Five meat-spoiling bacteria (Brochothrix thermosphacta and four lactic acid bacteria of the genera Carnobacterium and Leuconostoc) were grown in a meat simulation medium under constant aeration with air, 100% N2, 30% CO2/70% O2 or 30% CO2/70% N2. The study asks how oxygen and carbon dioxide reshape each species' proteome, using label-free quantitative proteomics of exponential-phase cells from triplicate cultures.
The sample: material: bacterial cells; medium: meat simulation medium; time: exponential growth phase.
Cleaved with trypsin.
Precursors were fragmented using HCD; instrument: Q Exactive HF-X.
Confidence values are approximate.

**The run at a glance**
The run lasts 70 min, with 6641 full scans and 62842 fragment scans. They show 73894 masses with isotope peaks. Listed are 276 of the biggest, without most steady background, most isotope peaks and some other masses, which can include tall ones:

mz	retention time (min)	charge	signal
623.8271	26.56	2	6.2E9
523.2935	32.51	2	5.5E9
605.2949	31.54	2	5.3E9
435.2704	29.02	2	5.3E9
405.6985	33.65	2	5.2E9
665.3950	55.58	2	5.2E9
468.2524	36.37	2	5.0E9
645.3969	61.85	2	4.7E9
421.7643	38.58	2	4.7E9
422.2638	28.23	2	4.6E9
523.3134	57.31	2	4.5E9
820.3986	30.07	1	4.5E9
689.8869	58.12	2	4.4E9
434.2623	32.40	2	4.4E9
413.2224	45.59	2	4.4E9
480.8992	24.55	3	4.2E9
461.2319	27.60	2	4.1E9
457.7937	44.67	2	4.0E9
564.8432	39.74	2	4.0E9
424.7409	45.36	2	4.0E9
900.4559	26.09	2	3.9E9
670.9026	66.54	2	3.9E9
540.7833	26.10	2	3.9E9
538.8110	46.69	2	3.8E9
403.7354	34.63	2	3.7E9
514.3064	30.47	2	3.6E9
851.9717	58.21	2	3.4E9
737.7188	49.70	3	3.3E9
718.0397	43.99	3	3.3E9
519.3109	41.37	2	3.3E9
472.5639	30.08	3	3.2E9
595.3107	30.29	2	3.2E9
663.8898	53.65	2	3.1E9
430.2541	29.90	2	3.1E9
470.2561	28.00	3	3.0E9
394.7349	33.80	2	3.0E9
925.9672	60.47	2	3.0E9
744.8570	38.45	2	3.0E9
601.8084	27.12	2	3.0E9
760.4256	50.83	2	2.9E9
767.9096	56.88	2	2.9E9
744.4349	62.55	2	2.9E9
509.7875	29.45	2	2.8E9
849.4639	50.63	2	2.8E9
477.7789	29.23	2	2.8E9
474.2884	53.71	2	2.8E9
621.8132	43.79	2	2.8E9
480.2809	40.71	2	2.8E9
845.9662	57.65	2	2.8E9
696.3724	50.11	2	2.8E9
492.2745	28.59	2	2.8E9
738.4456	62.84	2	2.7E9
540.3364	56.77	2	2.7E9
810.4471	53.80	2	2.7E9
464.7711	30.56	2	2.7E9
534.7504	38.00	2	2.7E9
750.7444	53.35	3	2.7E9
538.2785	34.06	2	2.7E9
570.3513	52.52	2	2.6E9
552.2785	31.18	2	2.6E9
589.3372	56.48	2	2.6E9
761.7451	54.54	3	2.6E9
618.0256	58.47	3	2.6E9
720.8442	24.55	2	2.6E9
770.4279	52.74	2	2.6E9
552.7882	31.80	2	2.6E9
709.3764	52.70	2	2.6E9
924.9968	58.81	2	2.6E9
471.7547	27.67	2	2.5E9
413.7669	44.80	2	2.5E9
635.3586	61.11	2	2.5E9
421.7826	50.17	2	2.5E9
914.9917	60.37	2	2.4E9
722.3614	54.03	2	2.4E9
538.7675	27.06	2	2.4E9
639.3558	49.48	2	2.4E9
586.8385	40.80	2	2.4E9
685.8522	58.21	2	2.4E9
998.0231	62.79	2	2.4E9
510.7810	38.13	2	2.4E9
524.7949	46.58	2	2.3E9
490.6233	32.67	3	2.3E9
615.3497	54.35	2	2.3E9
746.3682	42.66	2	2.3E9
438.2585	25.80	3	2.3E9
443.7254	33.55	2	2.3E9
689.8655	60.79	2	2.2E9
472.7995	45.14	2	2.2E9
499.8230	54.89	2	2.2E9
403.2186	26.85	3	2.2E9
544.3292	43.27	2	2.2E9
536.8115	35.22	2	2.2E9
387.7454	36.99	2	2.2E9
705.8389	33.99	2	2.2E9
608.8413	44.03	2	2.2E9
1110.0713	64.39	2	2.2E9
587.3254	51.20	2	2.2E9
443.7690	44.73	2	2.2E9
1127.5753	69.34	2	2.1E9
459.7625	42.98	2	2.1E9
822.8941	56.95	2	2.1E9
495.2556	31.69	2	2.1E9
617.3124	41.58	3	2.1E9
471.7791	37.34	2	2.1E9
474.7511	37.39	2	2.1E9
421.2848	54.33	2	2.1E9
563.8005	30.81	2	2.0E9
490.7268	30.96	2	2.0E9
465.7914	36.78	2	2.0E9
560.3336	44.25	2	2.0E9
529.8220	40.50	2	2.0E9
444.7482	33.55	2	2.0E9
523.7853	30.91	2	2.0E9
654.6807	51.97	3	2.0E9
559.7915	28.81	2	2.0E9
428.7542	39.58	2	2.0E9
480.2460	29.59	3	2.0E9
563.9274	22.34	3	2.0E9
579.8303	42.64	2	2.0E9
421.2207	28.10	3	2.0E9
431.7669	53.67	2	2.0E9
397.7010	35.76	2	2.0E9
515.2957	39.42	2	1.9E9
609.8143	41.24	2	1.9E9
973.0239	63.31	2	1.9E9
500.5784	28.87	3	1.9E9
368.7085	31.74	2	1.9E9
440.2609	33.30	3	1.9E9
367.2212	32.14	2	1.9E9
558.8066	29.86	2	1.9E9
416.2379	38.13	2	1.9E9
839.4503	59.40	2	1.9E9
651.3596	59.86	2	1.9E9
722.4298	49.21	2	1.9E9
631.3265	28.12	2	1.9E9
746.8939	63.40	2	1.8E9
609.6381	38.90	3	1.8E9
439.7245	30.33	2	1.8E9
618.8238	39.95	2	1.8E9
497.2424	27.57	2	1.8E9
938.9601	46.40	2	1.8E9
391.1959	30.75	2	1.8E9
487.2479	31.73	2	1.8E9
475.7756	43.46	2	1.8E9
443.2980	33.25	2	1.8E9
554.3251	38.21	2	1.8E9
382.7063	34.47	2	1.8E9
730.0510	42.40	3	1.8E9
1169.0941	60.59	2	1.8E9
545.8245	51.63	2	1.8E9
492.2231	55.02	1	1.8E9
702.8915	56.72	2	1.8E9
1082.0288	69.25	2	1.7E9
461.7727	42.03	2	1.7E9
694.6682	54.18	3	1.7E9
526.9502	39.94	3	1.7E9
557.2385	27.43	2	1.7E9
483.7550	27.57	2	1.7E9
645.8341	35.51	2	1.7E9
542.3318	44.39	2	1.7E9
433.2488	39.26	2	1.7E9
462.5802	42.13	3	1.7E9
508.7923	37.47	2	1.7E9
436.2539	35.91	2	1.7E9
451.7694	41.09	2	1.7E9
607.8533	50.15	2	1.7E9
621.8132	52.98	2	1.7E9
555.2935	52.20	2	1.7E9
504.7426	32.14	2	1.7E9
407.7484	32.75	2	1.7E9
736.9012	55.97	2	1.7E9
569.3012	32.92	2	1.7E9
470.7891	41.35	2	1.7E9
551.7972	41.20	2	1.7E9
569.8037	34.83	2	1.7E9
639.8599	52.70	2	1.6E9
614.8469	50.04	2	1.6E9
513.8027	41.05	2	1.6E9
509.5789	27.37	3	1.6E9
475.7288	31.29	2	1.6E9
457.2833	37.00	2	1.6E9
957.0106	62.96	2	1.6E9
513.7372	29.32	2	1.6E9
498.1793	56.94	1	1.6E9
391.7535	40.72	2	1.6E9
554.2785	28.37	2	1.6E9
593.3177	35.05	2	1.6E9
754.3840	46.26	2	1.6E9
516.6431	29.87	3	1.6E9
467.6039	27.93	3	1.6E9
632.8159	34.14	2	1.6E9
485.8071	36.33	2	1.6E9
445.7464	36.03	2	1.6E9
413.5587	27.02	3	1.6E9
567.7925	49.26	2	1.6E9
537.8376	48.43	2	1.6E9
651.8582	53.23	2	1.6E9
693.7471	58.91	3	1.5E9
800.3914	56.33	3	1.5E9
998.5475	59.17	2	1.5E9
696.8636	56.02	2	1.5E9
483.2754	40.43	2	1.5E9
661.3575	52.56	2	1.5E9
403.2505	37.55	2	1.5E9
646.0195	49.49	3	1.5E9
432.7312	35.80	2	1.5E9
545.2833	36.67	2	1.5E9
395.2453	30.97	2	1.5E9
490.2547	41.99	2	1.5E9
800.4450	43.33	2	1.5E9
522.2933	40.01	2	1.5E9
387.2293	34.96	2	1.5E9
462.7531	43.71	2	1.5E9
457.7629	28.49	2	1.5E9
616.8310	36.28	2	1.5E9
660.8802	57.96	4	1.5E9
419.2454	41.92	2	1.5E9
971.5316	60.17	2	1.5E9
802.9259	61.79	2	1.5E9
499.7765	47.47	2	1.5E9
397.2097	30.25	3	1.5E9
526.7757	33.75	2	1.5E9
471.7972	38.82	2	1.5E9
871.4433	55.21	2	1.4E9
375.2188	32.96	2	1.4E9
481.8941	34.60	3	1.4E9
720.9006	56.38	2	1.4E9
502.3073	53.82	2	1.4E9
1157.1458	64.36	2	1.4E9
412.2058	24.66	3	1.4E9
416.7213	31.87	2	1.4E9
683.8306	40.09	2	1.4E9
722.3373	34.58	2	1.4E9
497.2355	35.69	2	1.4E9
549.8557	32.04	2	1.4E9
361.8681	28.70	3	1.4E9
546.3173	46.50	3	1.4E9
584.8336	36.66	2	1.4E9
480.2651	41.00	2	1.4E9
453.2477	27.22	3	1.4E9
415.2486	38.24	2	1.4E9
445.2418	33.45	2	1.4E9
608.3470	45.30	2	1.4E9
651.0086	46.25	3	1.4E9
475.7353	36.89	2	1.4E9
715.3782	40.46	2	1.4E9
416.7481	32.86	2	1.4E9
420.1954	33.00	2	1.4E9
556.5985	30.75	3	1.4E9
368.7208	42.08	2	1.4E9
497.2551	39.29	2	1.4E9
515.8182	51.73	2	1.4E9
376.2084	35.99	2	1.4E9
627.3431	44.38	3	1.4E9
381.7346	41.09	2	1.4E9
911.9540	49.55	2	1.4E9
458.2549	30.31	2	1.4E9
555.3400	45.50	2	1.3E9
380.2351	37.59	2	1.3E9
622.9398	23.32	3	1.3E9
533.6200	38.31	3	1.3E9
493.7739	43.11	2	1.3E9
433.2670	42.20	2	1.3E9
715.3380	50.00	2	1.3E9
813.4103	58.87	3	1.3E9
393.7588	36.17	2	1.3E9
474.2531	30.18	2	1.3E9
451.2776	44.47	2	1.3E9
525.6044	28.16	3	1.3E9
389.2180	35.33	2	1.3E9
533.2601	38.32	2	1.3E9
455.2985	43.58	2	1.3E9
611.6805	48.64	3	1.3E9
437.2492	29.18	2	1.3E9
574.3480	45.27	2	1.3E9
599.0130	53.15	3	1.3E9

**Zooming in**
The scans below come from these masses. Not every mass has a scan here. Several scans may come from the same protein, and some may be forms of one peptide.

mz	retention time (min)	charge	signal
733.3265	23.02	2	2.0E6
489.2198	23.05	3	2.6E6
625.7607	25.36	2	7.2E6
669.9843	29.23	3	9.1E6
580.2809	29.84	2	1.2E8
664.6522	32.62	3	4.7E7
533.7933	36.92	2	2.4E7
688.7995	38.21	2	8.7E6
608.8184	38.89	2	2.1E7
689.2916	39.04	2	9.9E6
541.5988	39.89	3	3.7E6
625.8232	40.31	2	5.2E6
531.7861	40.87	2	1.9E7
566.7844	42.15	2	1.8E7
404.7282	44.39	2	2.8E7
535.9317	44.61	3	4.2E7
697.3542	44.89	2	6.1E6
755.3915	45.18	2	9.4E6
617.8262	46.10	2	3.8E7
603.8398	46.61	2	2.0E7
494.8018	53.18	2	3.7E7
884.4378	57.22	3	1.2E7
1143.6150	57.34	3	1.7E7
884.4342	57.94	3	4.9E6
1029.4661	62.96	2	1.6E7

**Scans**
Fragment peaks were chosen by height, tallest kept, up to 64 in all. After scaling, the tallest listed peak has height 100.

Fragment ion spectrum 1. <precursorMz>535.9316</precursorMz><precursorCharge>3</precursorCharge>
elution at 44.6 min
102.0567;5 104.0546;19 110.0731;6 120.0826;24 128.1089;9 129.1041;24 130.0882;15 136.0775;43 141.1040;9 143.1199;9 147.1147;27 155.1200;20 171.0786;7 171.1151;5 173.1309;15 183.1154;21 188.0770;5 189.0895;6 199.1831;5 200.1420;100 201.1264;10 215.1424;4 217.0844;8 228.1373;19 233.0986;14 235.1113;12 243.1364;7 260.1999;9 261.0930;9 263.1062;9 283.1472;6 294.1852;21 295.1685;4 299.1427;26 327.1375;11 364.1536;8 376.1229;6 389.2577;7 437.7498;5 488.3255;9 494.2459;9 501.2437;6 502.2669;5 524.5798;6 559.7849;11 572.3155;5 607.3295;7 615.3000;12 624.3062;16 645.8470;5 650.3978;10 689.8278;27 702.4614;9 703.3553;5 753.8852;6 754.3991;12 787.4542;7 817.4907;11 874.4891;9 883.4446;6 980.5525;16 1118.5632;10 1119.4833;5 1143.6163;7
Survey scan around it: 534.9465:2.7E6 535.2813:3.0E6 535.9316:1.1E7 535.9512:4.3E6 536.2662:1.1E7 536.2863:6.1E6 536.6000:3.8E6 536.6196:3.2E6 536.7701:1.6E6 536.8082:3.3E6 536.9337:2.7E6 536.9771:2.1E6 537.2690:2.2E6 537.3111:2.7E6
Peak labels:
147.1147	y1
260.1999	y2
650.3978	y5
787.4542	y6
874.4891	y7
437.7498	y7++
502.2669	y8++
1118.5632	y9
559.7849	y9++
624.3062	y10++
689.8278	y11++
228.1373	b2
129.1041	y1-H2O
130.0882	y1-NH3
615.3000	y10-H2O++
200.1420	a2
189.0895	internal ES-CO
217.0844	internal ES
233.0986	internal ME-CO
261.0930	internal ME
376.1229	internal MED
102.0567	imm. E
104.0546	imm. M
110.0731	imm. H
136.0775	imm. Y
What it could be:
1. NIMEDESHLNYLK (confident, 99%)

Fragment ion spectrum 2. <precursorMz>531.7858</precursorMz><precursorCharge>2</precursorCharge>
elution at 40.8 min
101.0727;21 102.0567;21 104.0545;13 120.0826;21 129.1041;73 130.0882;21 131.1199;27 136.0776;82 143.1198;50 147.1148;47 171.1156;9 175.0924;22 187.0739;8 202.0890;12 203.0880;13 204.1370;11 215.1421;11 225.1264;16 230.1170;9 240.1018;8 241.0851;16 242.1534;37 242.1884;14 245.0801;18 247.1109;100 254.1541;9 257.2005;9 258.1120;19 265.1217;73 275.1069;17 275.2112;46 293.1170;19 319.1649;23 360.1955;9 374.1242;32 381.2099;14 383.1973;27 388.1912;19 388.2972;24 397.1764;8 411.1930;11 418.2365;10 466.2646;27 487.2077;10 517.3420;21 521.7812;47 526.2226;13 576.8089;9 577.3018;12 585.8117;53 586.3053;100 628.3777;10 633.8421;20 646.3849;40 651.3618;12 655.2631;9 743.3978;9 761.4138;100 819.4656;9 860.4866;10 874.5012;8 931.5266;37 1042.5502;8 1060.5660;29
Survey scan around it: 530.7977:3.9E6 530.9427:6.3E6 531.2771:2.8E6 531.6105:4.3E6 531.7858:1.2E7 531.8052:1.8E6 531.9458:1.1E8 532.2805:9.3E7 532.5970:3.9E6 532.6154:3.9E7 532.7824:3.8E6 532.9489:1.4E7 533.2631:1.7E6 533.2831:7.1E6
Peak labels:
147.1148	y1
204.1370	y2
319.1649	y3
418.2365	y4
860.4866	y8
931.5266	y9
466.2646	y9++
203.0880	b2
129.1041	y1-H2O
130.0882	y1-NH3
175.0924	a2
104.0545	imm. M
What it could be:
1. MATDIIVN(deam)GK (probable, 85%)

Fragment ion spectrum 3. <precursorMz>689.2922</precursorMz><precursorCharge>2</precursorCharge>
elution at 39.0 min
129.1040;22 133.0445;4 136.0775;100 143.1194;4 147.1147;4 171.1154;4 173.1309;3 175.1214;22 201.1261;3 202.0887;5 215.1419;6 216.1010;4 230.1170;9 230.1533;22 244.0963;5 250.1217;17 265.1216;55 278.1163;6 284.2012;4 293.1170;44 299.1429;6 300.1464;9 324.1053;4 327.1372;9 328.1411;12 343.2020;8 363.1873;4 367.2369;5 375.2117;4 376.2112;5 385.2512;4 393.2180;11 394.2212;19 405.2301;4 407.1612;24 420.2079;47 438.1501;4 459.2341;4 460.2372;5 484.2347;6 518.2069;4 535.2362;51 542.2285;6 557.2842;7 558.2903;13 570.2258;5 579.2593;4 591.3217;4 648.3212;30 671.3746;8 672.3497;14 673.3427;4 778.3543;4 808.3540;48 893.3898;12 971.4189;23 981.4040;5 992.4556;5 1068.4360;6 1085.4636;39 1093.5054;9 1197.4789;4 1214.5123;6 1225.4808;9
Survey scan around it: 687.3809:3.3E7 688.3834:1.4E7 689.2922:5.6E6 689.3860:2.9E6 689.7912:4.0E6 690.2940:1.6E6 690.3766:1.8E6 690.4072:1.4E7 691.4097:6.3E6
Peak labels:
175.1214	y1
363.1873	y3
420.2079	y4
535.2362	y5
648.3212	y6
808.3540	y7
971.4189	y8
1085.4636	y9
1214.5123	y10
293.1170	b2
407.1612	b3
570.2258	b4
518.2069	y5-NH3
1068.4360	y9-NH3
1197.4789	y10-NH3
265.1216	a2
542.2285	a4
216.1010	internal EN-CO
244.0963	internal EN
250.1217	internal NY-CO
278.1163	internal NY
324.1053	internal YC(cam)
438.1501	internal NYC(cam)
133.0445	imm. C(cam)
136.0775	imm. Y
What it could be:
1. YENYC(cam)LN(deam)GGMR (confident, 99%)

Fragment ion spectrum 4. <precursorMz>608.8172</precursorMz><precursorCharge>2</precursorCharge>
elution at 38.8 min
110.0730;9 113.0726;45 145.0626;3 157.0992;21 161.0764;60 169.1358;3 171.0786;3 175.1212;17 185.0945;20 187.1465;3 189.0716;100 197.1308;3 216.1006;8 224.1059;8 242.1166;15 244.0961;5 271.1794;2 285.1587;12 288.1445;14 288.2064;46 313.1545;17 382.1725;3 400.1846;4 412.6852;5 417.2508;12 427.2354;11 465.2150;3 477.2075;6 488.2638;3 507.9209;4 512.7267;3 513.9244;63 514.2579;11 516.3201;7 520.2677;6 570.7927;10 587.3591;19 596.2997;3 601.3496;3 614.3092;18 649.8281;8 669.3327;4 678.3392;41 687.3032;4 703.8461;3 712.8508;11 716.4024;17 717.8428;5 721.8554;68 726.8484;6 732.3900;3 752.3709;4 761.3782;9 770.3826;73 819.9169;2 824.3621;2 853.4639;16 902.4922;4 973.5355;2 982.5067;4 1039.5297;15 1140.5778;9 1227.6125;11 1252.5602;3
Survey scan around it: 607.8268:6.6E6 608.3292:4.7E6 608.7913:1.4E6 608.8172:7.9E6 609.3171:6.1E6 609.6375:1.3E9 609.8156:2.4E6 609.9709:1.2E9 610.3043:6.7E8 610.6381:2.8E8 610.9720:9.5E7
Peak labels:
175.1212	y1
488.2638	y4
601.3496	y5
732.3900	y6
902.4922	y8
973.5355	y9
244.0961	b2
216.1006	a2
What it could be:
1. NEAGLMIGQQR (probable, 90%)
Probably co-isolated: GMVPSGASTGEHEAVELR [z=3] - b2 189.0716, y2 288.2064, y3 417.2508, y4 516.3201, y5 587.3591, y6 716.4024, y7 853.4639, y8 982.5067, y9 1039.5297, y10 1140.5778, y11 1227.6125

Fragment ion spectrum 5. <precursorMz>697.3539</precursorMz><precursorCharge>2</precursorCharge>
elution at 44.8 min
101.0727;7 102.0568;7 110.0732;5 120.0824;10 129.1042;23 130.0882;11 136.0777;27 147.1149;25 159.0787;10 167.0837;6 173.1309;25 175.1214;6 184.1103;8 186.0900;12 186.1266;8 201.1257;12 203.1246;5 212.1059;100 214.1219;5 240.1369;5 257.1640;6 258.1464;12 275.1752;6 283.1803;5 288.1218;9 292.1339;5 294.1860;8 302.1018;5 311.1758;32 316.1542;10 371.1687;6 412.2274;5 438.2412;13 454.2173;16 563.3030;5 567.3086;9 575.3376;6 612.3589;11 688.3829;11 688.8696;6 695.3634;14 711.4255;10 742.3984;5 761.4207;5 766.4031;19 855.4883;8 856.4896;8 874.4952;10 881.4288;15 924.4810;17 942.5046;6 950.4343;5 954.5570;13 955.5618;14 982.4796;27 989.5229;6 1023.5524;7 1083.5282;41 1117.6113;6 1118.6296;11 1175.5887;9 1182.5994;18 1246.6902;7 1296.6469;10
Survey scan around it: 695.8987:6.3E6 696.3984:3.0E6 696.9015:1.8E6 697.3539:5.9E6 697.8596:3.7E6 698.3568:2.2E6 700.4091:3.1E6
Peak labels:
147.1149	y1
294.1860	y2
454.2173	y3
567.3086	y4
695.3634	y6
766.4031	y7
881.4288	y8
982.4796	y9
1083.5282	y10
1182.5994	y11
1296.6469	y12
212.1059	b2
311.1758	b3
412.2274	b4
129.1042	y1-H2O
130.0882	y1-NH3
184.1103	a2
283.1803	a3
173.1309	internal VT-CO
186.1266	internal NV-CO
201.1257	internal VT
214.1219	internal NV
288.1218	internal TDA
120.0824	imm. F
What it could be:
1. PNVTTDAGALC(cam)FK (confident, 99%)

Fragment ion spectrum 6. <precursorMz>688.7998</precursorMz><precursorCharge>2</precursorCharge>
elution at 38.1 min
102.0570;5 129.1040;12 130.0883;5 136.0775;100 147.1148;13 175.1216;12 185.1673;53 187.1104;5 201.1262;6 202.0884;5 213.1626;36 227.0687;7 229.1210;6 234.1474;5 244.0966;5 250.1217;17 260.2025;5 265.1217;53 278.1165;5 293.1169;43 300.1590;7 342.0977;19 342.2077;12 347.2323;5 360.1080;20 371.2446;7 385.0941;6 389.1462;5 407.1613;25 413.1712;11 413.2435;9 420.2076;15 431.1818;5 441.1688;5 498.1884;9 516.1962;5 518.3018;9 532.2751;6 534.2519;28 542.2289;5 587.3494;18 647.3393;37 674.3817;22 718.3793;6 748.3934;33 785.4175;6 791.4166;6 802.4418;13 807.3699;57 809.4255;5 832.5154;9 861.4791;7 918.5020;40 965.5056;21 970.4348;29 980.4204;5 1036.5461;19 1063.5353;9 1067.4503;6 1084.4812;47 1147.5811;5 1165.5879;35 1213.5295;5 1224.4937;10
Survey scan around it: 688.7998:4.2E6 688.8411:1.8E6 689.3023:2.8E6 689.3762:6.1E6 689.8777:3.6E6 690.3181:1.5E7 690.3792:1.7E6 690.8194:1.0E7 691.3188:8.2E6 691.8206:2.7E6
Compared with scan 3, this peptide measures about 0.98 Da lighter. Recurring here: scan 3's b2, b3, y1 and y4. Moved by the same mass: that scan's y5 to 534.2519, y6 to 647.3393, y7 to 807.3699, y8 to 970.4348, y9 to 1084.4812.
Peak labels:
175.1216	y1
420.2076	y4
534.2519	y5
647.3393	y6
807.3699	y7
970.4348	y8
1084.4812	y9
1213.5295	y10
293.1169	b2
407.1613	b3
1067.4503	y9-NH3
389.1462	b3-H2O
265.1217	a2
244.0966	internal EN
250.1217	internal NY-CO
278.1165	internal NY
102.0570	imm. E
136.0775	imm. Y
What it could be:
1. YENYC(cam)LNGGMR (confident, 99%)
Probably co-isolated: IVEAYQSPETIK [z=2] - y1 147.1148, b2 213.1626, y2 260.2025, b3 342.2077, b4 413.2435, y5 587.3494, y6 674.3817, y7 802.4418, y8 965.5056, y9 1036.5461, y10 1165.5879

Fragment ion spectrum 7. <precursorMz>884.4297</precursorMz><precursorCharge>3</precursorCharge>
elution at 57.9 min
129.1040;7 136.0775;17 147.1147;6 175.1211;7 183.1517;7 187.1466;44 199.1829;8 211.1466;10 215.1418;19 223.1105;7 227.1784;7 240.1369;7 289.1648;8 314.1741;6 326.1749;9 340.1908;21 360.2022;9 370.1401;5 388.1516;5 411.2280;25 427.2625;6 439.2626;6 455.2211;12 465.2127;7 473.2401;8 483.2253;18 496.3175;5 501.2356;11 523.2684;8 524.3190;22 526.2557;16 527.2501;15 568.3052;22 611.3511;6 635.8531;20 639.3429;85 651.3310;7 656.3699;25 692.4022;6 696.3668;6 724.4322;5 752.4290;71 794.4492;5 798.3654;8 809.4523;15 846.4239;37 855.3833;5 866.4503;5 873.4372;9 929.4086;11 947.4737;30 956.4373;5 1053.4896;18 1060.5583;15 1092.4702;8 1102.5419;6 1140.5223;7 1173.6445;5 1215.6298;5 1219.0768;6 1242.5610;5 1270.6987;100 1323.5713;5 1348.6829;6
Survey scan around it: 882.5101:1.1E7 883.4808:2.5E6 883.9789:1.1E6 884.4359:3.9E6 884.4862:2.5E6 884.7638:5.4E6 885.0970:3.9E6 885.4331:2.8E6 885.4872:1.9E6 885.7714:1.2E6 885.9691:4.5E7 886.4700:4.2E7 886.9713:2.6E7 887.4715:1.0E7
Peak labels:
147.1147	y1
855.3833	y7
956.4373	y8
1053.4896	y9
527.2501	y9++
1140.5223	y10
929.4086	y17++
1219.0768	y22++
215.1418	b2
794.4492	b7
1348.6829	b13
129.1040	y1-H2O
360.2022	y3-NH3
326.1749	b3-H2O
187.1466	a2
136.0775	imm. Y
What it could be:
1. TLESLLHPGLN(deam)GDYSPTEMSMMVK (probable, 85%)

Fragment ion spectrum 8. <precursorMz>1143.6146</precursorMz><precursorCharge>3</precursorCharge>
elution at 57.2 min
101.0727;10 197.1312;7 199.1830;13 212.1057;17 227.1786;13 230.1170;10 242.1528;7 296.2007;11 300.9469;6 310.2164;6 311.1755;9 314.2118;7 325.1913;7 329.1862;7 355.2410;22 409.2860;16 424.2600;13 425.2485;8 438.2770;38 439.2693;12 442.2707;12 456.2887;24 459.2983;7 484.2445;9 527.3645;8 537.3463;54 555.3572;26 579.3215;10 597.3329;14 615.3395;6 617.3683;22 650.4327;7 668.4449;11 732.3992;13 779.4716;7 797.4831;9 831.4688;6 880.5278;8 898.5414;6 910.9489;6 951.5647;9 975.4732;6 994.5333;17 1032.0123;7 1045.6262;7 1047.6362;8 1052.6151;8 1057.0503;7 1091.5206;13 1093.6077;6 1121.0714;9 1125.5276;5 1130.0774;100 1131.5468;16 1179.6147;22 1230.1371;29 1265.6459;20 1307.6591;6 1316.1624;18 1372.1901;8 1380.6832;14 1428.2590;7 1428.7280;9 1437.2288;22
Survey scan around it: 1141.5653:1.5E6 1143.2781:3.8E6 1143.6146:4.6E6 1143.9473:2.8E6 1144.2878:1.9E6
Peak labels:
459.2983	y4
617.3683	y6
732.3992	y7
831.4688	y8
994.5333	y9
1093.6077	y10
910.9489	y17++
975.4732	y18++
1032.0123	y19++
1130.0774	y21++
1179.6147	y22++
1230.1371	y23++
1265.6459	y24++
1316.1624	y25++
1380.6832	y26++
1437.2288	y27++
227.1786	b2
355.2410	b3
456.2887	b4
555.3572	b5
668.4449	b6
797.4831	b7
898.5414	b8
442.2707	y4-NH3
1121.0714	y21-H2O++
1307.6591	y25-NH3++
1372.1901	y26-NH3++
1428.2590	y27-H2O++
1428.7280	y27-NH3++
438.2770	b4-H2O
439.2693	b4-NH3
537.3463	b5-H2O
650.4327	b6-H2O
779.4716	b7-H2O
880.5278	b8-H2O
951.5647	b9-H2O
1052.6151	b10-H2O
199.1830	a2
527.3645	a5
197.1312	internal VP
212.1057	internal QT-H2O
230.1170	internal QT
242.1528	internal IQ
296.2007	internal VPV
310.2164	internal PVI
311.1755	internal QTV-H2O
314.2118	internal TVL
329.1862	internal QTV
409.2860	internal VPVI
597.3329	internal PVIETG
101.0727	imm. Q
What it could be:
1. LIQTVLETATVPVIETGTGNC(cam)HVYVDSAAQLK via the M+1 peak (confident, 99%)

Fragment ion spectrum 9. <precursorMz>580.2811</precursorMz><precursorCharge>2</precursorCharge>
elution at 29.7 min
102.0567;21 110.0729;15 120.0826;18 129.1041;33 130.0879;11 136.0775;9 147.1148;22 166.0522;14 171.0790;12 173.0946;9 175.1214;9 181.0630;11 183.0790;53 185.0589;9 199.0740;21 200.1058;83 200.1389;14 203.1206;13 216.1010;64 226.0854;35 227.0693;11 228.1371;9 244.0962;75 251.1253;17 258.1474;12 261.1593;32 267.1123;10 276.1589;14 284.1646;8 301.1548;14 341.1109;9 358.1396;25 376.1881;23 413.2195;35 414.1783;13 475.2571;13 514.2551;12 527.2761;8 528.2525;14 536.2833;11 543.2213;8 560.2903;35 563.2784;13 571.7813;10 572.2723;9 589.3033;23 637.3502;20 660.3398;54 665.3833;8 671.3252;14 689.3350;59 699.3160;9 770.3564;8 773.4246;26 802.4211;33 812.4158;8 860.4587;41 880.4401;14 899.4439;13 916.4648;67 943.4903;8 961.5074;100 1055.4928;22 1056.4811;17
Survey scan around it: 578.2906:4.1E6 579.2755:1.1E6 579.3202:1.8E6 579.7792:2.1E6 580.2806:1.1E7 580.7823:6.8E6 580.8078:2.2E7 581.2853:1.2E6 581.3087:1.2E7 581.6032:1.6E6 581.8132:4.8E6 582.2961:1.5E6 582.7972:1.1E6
Peak labels:
147.1148	y1
276.1589	y2
413.2195	y3
560.2903	y4
689.3350	y5
802.4211	y6
916.4648	y7
244.0962	b2
358.1396	b3
129.1041	y1-H2O
130.0879	y1-NH3
258.1474	y2-H2O
671.3252	y5-H2O
899.4439	y7-NH3
514.2551	y8-H2O++
226.0854	b2-H2O
227.0693	b2-NH3
341.1109	b3-NH3
216.1010	a2
102.0567	imm. E
110.0729	imm. H
120.0826	imm. F
What it could be:
1. NENIEFHEK (confident, 99%)

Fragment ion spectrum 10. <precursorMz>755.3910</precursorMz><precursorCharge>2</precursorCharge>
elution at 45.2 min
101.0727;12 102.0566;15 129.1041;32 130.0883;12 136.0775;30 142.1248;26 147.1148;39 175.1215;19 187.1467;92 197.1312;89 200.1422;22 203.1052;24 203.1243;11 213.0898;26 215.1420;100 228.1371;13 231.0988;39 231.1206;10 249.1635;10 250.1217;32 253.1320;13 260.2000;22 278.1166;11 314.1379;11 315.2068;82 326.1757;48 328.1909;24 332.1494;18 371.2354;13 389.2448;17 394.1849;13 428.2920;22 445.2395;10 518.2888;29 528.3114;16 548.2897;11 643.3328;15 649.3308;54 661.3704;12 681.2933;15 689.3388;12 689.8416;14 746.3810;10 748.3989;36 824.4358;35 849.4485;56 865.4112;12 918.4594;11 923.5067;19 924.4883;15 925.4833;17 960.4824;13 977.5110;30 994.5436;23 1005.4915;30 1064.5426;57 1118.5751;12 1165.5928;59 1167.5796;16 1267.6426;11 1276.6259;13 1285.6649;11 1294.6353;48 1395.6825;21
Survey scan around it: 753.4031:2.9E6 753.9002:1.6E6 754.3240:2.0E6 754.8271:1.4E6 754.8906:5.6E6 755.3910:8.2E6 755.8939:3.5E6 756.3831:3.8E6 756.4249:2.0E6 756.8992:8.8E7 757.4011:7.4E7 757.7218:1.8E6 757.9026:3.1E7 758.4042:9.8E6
Peak labels:
147.1148	y1
260.2000	y2
389.2448	y3
518.2888	y4
649.3308	y5
748.3989	y6
849.4485	y7
977.5110	y8
1064.5426	y9
1165.5928	y10
1294.6353	y11
1395.6825	y12
215.1420	b2
445.2395	b4
129.1041	y1-H2O
130.0883	y1-NH3
371.2354	y3-H2O
960.4824	y8-NH3
1276.6259	y11-H2O
689.3388	y12-H2O++
197.1312	b2-H2O
326.1757	b3-H2O
187.1467	a2
746.3810	parent-NH3++
203.1052	internal TE-CO
203.1243	internal VM-CO
213.0898	internal TE-H2O
231.0988	internal TE
231.1206	internal VM
314.1379	internal TET-H2O
332.1494	internal TET
101.0727	imm. Q
102.0566	imm. E
689.8416	y12-H2O++ 13C
What it could be:
1. ITETSQTVMEELK via the M+1 peak (probable, 90%)

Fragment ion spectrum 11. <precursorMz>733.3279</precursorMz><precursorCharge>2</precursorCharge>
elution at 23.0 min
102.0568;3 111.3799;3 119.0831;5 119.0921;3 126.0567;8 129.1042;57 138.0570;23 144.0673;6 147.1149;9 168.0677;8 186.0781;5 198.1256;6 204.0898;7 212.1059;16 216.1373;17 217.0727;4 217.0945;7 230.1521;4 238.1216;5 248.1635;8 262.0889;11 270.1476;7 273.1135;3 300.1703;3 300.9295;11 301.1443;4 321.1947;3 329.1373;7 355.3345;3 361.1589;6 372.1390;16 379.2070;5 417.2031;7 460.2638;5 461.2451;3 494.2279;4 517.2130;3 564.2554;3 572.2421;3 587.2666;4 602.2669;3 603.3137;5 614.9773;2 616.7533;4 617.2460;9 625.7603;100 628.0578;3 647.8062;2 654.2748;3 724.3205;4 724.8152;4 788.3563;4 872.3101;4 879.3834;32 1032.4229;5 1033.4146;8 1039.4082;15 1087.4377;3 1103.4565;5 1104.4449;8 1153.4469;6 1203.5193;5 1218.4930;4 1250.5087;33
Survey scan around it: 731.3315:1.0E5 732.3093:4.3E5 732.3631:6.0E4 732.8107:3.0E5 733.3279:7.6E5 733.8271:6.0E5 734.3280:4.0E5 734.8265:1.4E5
Peak labels:
147.1149	y1
248.1635	y2
379.2070	y3
494.2279	y4
654.2748	y5
879.3834	y7
1039.4082	y8
1153.4469	y9
1250.5087	y10
625.7603	y10++
216.1373	b2
587.2666	b5
1087.4377	b9
1218.4930	b10
129.1042	y1-H2O
230.1521	y2-H2O
616.7533	y10-H2O++
617.2460	y10-NH3++
198.1256	b2-H2O
724.3205	parent-H2O++
724.8152	parent-NH3++
212.1059	internal PN
372.1390	internal PNC(cam)
What it could be:
1. SKPNC(cam)PQC(cam)DMTK (confident, 99%)

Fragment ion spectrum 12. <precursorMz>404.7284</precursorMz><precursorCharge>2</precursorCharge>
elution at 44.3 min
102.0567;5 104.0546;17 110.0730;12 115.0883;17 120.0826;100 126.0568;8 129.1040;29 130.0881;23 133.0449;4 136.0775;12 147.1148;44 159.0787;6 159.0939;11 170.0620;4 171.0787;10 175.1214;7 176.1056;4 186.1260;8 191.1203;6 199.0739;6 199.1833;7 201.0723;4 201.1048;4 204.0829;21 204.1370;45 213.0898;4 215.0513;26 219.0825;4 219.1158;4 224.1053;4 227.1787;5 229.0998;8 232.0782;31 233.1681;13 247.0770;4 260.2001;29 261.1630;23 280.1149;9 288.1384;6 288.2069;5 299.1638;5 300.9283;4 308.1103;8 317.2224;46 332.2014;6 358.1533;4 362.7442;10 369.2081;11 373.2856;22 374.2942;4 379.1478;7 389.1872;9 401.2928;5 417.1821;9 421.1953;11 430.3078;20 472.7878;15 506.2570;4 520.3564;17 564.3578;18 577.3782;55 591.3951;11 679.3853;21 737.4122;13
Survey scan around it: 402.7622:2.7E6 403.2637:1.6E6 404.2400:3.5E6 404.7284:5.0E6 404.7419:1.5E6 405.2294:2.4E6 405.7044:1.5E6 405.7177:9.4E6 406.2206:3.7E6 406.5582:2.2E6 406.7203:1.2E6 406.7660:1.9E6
Peak labels:
147.1148	y1
204.1370	y2
317.2224	y3
430.3078	y4
577.3782	y5
737.4122	y6
369.2081	y6++
232.0782	b2
379.1478	b3
129.1040	y1-H2O
130.0881	y1-NH3
186.1260	y2-H2O
204.0829	a2
199.1833	internal LL-CO
227.1787	internal LL
233.1681	internal FL-CO
261.1630	internal FL
280.1149	internal C(cam)F-CO
308.1103	internal C(cam)F
421.1953	internal C(cam)FL
120.0826	imm. F
133.0449	imm. C(cam)
What it could be:
1. AC(cam)FLLGK (confident, 99%)

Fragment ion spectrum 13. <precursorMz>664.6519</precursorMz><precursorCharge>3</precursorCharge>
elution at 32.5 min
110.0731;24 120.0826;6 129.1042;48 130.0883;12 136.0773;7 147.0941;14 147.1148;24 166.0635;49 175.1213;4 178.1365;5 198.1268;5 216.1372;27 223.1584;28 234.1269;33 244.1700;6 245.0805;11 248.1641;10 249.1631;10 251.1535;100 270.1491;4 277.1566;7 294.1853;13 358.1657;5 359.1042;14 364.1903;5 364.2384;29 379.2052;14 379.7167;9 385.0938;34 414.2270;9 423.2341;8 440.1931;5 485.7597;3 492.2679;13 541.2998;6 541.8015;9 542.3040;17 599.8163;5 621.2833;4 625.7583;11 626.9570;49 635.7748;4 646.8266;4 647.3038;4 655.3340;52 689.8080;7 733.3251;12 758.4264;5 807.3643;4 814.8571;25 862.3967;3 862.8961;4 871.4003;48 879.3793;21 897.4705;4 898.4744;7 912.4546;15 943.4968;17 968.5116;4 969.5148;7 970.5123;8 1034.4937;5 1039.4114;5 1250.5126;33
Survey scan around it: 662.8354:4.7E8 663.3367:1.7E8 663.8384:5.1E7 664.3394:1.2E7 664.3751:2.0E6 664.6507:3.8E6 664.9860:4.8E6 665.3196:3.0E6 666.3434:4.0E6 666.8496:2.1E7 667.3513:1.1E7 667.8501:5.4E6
Compared with scan 11, this peptide measures about 526.29 Da heavier. Recurring here: that scan's y1, y2, y3, y7, y8, y10 and y10++.
Peak labels:
147.1148	y1
248.1641	y2
379.2052	y3
879.3793	y7
440.1931	y7++
1039.4114	y8
1250.5126	y10
625.7583	y10++
689.8080	y11++
733.3251	y12++
814.8571	y13++
871.4003	y14++
626.9570	y15+++
251.1535	b2
364.2384	b3
129.1042	y1-H2O
130.0883	y1-NH3
862.3967	y14-H2O++
223.1584	a2
198.1268	internal SK-H2O
216.1372	internal SK
249.1631	internal LY-CO
277.1566	internal LY
364.1903	internal LYS
110.0731	imm. H
136.0773	imm. Y
862.8961	y14-H2O++ 13C
What it could be:
1. IHLYSKPNC(cam)PQC(cam)DMTK (confident, 99%)

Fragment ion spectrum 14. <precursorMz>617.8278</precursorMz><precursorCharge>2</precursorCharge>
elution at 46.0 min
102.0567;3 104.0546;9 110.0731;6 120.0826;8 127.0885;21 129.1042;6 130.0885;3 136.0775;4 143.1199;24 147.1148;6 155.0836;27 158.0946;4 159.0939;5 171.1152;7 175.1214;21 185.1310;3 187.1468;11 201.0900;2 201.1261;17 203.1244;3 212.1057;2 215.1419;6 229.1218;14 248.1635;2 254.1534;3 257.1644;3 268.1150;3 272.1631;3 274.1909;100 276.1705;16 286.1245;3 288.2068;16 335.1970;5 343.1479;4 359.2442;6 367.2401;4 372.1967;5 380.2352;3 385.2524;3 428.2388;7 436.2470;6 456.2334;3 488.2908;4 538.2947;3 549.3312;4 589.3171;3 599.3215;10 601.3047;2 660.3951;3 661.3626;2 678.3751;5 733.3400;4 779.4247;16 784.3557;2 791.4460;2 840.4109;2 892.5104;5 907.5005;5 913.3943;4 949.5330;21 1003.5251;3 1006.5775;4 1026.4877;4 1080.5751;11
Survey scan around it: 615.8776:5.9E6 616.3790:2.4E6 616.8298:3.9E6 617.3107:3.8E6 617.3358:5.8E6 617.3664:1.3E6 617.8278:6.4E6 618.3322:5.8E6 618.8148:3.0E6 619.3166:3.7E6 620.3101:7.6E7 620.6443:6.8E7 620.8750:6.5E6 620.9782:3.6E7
Peak labels:
147.1148	y1
248.1635	y2
335.1970	y3
436.2470	y4
549.3312	y5
678.3751	y6
779.4247	y7
892.5104	y8
949.5330	y9
1080.5751	y10
589.3171	y11++
155.0836	b2
286.1245	b3
343.1479	b4
456.2334	b5
129.1042	y1-H2O
130.0885	y1-NH3
268.1150	b3-H2O
127.0885	a2
428.2388	a5
254.1534	internal GLT-H2O
272.1631	internal GLT
102.0567	imm. E
104.0546	imm. M
What it could be:
1. GPMGLTELTSTK (confident, 99%)

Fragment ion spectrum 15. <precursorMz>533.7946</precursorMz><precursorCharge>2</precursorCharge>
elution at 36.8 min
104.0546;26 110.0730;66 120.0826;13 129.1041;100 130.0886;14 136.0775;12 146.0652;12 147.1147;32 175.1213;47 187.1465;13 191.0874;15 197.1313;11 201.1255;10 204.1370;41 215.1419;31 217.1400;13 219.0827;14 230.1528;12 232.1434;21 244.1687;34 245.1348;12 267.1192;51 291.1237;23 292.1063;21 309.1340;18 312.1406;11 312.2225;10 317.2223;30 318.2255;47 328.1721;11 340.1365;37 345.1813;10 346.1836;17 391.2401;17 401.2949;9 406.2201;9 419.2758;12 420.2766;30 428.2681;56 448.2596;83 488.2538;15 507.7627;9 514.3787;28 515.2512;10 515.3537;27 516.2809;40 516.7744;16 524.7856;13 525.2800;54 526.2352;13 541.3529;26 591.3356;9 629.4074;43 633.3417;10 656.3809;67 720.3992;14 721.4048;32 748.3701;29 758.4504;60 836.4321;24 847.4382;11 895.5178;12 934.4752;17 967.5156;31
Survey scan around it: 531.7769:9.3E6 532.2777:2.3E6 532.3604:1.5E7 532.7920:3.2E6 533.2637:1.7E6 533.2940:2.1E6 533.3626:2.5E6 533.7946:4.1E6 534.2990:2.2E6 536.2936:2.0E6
Peak labels:
175.1213	y1
401.2949	y3
514.3787	y4
629.4074	y5
758.4504	y6
895.5178	y7
448.2596	y7++
309.1340	b3
291.1237	b3-H2O
292.1063	b3-NH3
524.7856	parent-H2O++
525.2800	parent-NH3++
110.0730	imm. H
What it could be:
1. GNHEDLLLR (confident, 99%)

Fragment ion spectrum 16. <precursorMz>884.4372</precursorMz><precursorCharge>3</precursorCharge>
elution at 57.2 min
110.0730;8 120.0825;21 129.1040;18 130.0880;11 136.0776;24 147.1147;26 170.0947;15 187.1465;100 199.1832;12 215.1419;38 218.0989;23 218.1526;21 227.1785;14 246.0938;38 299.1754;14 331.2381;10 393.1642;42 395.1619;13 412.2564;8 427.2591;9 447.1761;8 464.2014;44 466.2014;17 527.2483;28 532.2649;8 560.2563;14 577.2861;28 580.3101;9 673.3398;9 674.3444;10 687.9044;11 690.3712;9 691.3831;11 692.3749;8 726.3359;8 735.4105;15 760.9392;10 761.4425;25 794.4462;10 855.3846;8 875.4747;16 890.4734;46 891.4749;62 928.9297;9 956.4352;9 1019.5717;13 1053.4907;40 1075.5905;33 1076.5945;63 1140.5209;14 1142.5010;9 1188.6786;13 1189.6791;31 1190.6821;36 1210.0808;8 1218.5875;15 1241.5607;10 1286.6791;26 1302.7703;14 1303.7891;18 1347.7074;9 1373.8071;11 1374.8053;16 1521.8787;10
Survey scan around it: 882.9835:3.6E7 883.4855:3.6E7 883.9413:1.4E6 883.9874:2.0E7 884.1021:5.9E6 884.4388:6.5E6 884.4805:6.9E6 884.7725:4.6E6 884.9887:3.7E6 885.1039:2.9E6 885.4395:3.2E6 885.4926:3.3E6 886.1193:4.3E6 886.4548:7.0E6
Peak labels:
147.1147	y1
726.3359	y6
855.3846	y7
956.4352	y8
1053.4907	y9
527.2483	y9++
1140.5209	y10
928.9297	y17++
1218.5875	y22++
215.1419	b2
794.4462	b7
1347.7074	b13
129.1040	y1-H2O
130.0880	y1-NH3
577.2861	y5-H2O
1210.0808	y22-NH3++
187.1465	a2
110.0730	imm. H
136.0776	imm. Y
What it could be:
1. TLESLLHPGLNGDYSPTEMSMMVK via the M+1 peak (probable, 90%)

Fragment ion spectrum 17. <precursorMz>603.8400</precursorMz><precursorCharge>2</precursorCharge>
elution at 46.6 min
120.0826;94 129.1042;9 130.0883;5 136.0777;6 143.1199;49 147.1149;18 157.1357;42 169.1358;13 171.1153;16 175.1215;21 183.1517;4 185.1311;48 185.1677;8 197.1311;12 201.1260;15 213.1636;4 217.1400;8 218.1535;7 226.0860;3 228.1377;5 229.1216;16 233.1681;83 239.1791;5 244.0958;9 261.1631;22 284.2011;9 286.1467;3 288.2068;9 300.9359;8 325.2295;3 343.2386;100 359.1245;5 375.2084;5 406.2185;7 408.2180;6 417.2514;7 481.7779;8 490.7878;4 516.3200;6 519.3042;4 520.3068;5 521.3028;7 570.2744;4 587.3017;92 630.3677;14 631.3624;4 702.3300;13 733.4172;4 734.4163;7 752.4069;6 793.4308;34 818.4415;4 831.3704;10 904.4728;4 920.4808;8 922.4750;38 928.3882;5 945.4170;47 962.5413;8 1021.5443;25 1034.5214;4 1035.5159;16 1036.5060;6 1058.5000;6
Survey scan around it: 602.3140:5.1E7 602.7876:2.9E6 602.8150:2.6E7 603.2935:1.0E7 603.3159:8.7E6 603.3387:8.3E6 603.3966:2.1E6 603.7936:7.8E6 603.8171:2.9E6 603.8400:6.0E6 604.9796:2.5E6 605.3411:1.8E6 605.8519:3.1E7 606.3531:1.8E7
Peak labels:
175.1215	y1
288.2068	y2
417.2514	y3
516.3200	y4
630.3677	y5
793.4308	y6
922.4750	y7
1021.5443	y8
185.1311	b2
284.2011	b3
904.4728	y7-H2O
157.1357	a2
136.0777	imm. Y
What it could be:
1. ALVEYNVELR via the M+1 peak (confident, 99%)

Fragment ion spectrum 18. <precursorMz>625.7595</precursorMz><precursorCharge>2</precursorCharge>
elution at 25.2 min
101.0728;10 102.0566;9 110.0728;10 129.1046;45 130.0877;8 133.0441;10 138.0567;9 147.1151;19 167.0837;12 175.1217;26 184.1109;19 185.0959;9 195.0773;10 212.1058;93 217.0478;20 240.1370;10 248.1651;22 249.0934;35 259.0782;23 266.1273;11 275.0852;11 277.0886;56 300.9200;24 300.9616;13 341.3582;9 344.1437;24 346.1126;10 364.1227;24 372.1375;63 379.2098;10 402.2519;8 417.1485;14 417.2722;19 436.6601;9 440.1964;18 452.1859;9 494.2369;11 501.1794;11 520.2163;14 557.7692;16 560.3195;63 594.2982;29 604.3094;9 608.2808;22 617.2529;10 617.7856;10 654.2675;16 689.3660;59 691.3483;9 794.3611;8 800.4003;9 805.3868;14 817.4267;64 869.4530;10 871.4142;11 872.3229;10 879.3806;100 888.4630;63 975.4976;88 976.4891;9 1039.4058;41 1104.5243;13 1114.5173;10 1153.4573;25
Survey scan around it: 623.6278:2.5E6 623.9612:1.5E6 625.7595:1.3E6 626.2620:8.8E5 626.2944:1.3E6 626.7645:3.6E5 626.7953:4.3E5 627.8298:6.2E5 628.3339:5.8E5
Against scan 11, this peptide measures about 215.14 Da lighter. The peaks in common include scan 11's y1, y2, y3, y4, y5, y7, y8 and y9. Shifted by that mass: that scan's b5 to 372.1375 (b3 here).
Peak labels:
147.1151	y1
248.1651	y2
379.2098	y3
494.2369	y4
654.2675	y5
879.3806	y7
440.1964	y7++
1039.4058	y8
520.2163	y8++
1153.4573	y9
212.1058	b2
372.1375	b3
872.3229	b7
129.1046	y1-H2O
130.0877	y1-NH3
195.0773	b2-NH3
184.1109	a2
344.1437	a3
617.2529	parent-NH3++
501.1794	internal PQC(cam)D
101.0728	imm. Q
133.0441	imm. C(cam)
What it could be:
1. PNC(cam)PQC(cam)DMTK (confident, 99%)

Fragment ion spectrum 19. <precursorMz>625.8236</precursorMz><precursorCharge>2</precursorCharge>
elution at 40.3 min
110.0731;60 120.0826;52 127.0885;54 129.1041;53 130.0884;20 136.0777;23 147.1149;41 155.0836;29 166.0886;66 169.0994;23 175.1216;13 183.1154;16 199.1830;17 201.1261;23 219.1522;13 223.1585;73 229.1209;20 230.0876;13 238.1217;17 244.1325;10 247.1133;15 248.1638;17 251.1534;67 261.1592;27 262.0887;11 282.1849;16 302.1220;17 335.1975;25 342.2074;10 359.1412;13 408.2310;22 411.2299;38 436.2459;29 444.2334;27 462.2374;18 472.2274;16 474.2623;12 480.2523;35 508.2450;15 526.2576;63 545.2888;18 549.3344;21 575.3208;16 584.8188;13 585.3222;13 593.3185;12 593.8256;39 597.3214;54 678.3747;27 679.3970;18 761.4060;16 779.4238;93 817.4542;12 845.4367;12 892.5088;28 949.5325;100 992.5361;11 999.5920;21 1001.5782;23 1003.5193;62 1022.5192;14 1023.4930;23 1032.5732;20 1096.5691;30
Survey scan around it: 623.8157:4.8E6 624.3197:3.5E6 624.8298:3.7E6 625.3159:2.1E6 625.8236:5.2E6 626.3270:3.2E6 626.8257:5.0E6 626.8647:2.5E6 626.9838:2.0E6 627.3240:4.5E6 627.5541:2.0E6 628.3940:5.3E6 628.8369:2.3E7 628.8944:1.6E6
Relative to scan 14, this peptide measures about 15.99 Da heavier. Shared peaks include that scan's y2, y3, y4, y5, y6, y7, y8 and y9. Moved by the same mass, divided by the ion's charge: scan 14's b3 to 302.1220, b4 to 359.1412, b5 to 472.2274, y10 to 1096.5691, y11++ to 597.3214.
Peak labels:
147.1149	y1
248.1638	y2
335.1975	y3
436.2459	y4
549.3344	y5
678.3747	y6
779.4238	y7
892.5088	y8
949.5325	y9
1096.5691	y10
597.3214	y11++
155.0836	b2
302.1220	b3
359.1412	b4
472.2274	b5
129.1041	y1-H2O
130.0884	y1-NH3
761.4060	y7-H2O
1032.5732	y10-CH4SO
238.1217	b3-CH4SO
408.2310	b5-CH4SO
127.0885	a2
444.2334	a5
593.8256	parent-CH4SO++
What it could be:
1. GPM(ox)GLTELTSTK (probable, 90%)

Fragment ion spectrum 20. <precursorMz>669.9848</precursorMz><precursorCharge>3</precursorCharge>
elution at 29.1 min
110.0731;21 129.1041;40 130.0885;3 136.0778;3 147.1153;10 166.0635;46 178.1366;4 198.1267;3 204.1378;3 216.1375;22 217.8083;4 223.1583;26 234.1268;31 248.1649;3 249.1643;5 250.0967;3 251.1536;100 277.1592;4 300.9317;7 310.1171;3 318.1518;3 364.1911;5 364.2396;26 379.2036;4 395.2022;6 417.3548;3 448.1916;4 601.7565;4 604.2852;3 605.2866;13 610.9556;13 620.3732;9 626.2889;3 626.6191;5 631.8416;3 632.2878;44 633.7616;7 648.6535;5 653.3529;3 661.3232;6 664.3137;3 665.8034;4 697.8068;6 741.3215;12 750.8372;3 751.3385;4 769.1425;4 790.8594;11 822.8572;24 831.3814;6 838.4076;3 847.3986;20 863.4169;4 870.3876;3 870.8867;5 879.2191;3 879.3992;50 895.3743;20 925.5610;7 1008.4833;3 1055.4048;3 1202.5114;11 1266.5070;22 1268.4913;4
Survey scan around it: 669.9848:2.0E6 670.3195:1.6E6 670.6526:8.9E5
Relative to scan 13, this peptide measures about 16.00 Da heavier. Recurring here: that scan's b2, b3, y1 and y2. Moved by the same mass, divided by the ion's charge: that scan's y3 to 395.2022, y7 to 895.3743, y7++ to 448.1916, y8 to 1055.4048, y10 to 1266.5070.
Peak labels:
147.1153	y1
248.1649	y2
395.2022	y3
895.3743	y7
448.1916	y7++
1055.4048	y8
1266.5070	y10
633.7616	y10++
697.8068	y11++
741.3215	y12++
822.8572	y13++
879.3992	y14++
632.2878	y15+++
251.1536	b2
364.2396	b3
129.1041	y1-H2O
130.0885	y1-NH3
831.3814	y7-CH4SO
1202.5114	y10-CH4SO
601.7565	y10-CH4SO++
665.8034	y11-CH4SO++
790.8594	y13-CH4SO++
847.3986	y14-CH4SO++
870.3876	y14-H2O++
870.8867	y14-NH3++
661.3232	b11-NH3++
223.1583	a2
648.6535	parent-CH4SO+++
664.3137	parent-NH3+++
198.1267	internal SK-H2O
216.1375	internal SK
249.1643	internal LY-CO
277.1592	internal LY
364.1911	internal LYS
379.2036	internal YSK
110.0731	imm. H
136.0778	imm. Y
What it could be:
1. IHLYSKPNC(cam)PQC(cam)DM(ox)TK (confident, 99%)

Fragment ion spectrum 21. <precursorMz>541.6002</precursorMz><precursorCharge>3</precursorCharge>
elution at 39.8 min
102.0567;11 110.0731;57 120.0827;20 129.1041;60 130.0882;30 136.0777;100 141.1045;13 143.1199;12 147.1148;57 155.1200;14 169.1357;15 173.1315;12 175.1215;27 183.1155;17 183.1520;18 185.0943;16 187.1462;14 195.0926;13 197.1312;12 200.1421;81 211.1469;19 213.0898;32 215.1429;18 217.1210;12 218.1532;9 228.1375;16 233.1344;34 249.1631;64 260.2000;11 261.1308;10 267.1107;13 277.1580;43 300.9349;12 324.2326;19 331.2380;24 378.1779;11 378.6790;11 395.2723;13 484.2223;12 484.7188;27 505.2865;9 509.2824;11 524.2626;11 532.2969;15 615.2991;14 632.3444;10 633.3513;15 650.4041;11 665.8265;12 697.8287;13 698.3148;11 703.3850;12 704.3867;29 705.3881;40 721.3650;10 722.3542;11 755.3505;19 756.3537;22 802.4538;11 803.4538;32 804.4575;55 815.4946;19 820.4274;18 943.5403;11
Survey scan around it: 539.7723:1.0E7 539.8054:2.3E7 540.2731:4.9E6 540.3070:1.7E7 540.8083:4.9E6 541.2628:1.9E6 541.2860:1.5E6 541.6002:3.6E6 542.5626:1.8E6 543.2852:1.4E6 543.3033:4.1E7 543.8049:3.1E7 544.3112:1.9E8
Peak labels: no assignments
What it could be: unknown

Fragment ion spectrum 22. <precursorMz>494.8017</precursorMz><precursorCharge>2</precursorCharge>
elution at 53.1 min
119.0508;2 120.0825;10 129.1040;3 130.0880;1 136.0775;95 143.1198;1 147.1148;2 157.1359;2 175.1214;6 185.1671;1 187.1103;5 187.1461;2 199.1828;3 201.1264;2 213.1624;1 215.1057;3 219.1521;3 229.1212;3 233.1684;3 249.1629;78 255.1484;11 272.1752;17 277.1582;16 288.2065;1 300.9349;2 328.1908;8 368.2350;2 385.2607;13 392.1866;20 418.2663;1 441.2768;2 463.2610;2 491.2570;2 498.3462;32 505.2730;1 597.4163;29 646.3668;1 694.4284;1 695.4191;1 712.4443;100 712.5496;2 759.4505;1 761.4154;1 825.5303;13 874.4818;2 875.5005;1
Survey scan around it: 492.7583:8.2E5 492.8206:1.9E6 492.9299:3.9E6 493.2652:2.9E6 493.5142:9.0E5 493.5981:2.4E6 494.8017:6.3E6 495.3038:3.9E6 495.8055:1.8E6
Peak labels:
175.1214	y1
272.1752	y2
385.2607	y3
498.3462	y4
597.4163	y5
712.4443	y6
825.5303	y7
277.1582	b2
392.1866	b3
491.2570	b4
255.1484	y2-NH3
368.2350	y3-NH3
694.4284	y6-H2O
695.4191	y6-NH3
249.1629	a2
463.2610	a4
185.1671	internal VL-CO
187.1103	internal DV-CO
201.1264	internal LD-CO
213.1624	internal VL
215.1057	internal DV
229.1212	internal LD
328.1908	internal LDV
441.2768	internal LDVL
136.0775	imm. Y
What it could be:
1. YLDVLIPR (confident, 99%)

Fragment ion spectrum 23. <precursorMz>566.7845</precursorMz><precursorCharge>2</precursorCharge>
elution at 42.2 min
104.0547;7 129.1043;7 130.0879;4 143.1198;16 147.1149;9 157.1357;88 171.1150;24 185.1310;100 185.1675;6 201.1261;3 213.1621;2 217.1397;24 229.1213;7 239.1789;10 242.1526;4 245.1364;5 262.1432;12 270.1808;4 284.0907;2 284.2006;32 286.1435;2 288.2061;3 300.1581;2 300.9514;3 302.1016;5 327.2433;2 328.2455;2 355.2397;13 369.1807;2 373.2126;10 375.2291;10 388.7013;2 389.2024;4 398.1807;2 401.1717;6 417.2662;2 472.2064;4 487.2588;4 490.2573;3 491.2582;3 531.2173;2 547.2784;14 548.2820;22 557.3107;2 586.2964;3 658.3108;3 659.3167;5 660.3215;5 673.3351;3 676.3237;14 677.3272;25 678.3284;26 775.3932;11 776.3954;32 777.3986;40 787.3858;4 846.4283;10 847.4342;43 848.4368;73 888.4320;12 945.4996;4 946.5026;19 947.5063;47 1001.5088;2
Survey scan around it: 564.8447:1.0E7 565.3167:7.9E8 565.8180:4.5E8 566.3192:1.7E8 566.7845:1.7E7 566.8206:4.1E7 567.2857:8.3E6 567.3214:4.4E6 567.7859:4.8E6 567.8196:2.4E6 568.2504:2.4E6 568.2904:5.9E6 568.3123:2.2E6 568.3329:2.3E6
Peak labels:
147.1149	y1
373.2126	y3
487.2588	y4
673.3351	y5
787.3858	y6
888.4320	y7
1001.5088	y8
245.1364	b2
129.1043	y1-H2O
130.0879	y1-NH3
217.1397	a2
104.0547	imm. M
What it could be:
1. MLTNWNPEK (probable, 90%)
Probably co-isolated: ALVAVEGDIDK [z=2] - b2 185.1310, y2 262.1432, b3 284.2006, b4 355.2397, y3 375.2291, y4 490.2573, y5 547.2784, y6 676.3237, y7 775.3932, y8 846.4283, y9 945.4996

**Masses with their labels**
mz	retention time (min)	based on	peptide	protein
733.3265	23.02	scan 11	SKPNC(cam)PQC(cam)DMTK	nrdH
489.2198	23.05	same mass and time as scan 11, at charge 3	SKPNC(cam)PQC(cam)DMTK	nrdH
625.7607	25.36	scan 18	PNC(cam)PQC(cam)DMTK	nrdH
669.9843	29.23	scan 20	IHLYSKPNC(cam)PQC(cam)DM(ox)TK	nrdH
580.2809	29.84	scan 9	NENIEFHEK	nrdH
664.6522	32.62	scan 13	IHLYSKPNC(cam)PQC(cam)DMTK	nrdH
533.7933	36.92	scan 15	GNHEDLLLR	Metallophosphoesterase (A0AAW9JPI2)
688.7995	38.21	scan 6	YENYC(cam)LNGGMR	Metallophosphoesterase (A0AAW9JPI2)
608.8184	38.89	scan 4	NEAGLMIGQQR	proA
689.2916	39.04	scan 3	YENYC(cam)LN(deam)GGMR	Metallophosphoesterase (A0AAW9JPI2)
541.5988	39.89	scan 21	not assigned	-
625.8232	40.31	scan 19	GPM(ox)GLTELTSTK	proA
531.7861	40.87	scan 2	MATDIIVN(deam)GK	proA
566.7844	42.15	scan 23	MLTNWNPEK	Metallophosphoesterase (A0AAW9JPI2)
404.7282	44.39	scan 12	AC(cam)FLLGK	Metallophosphoesterase (A0AAW9JPI2)
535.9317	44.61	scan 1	NIMEDESHLNYLK	nrdH
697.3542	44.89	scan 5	PNVTTDAGALC(cam)FK	proA
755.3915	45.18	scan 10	ITETSQTVMEELK via the M+1 peak	-
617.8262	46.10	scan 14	GPMGLTELTSTK	proA
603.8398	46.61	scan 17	ALVEYNVELR via the M+1 peak	proA
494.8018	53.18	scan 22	YLDVLIPR	proA
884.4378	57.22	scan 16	TLESLLHPGLNGDYSPTEMSMMVK via the M+1 peak	Metallophosphoesterase (A0AAW9JPI2)
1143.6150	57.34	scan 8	LIQTVLETATVPVIETGTGNC(cam)HVYVDSAAQLK via the M+1 peak	proA
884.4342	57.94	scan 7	TLESLLHPGLN(deam)GDYSPTEMSMMVK	Metallophosphoesterase (A0AAW9JPI2)
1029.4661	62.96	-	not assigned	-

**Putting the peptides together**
- Scans 1, 9, 11, 13, 18 and 20: 5 peptides of Glutaredoxin-like protein NrdH (nrdH, A0AAW9K100). These scans cover residues 4-19 and 24-45 of its 77 residues.
- Scans 2, 4, 5, 8, 14, 17, 19 and 22: 7 peptides of Gamma-glutamyl phosphate reductase (proA, A0AAW9JQR3). These scans cover residues 101-111, 125-137, 195-202, 207-248, 278-287 and 393-404 of its 414 residues.
- Scans 3, 6, 7, 12, 15, 16 and 23: 5 peptides of Metallophosphoesterase (RAK27_02250, A0AAW9JPI2). These scans cover residues 21-29, 47-53, 66-74 and 83-117 of its 244 residues.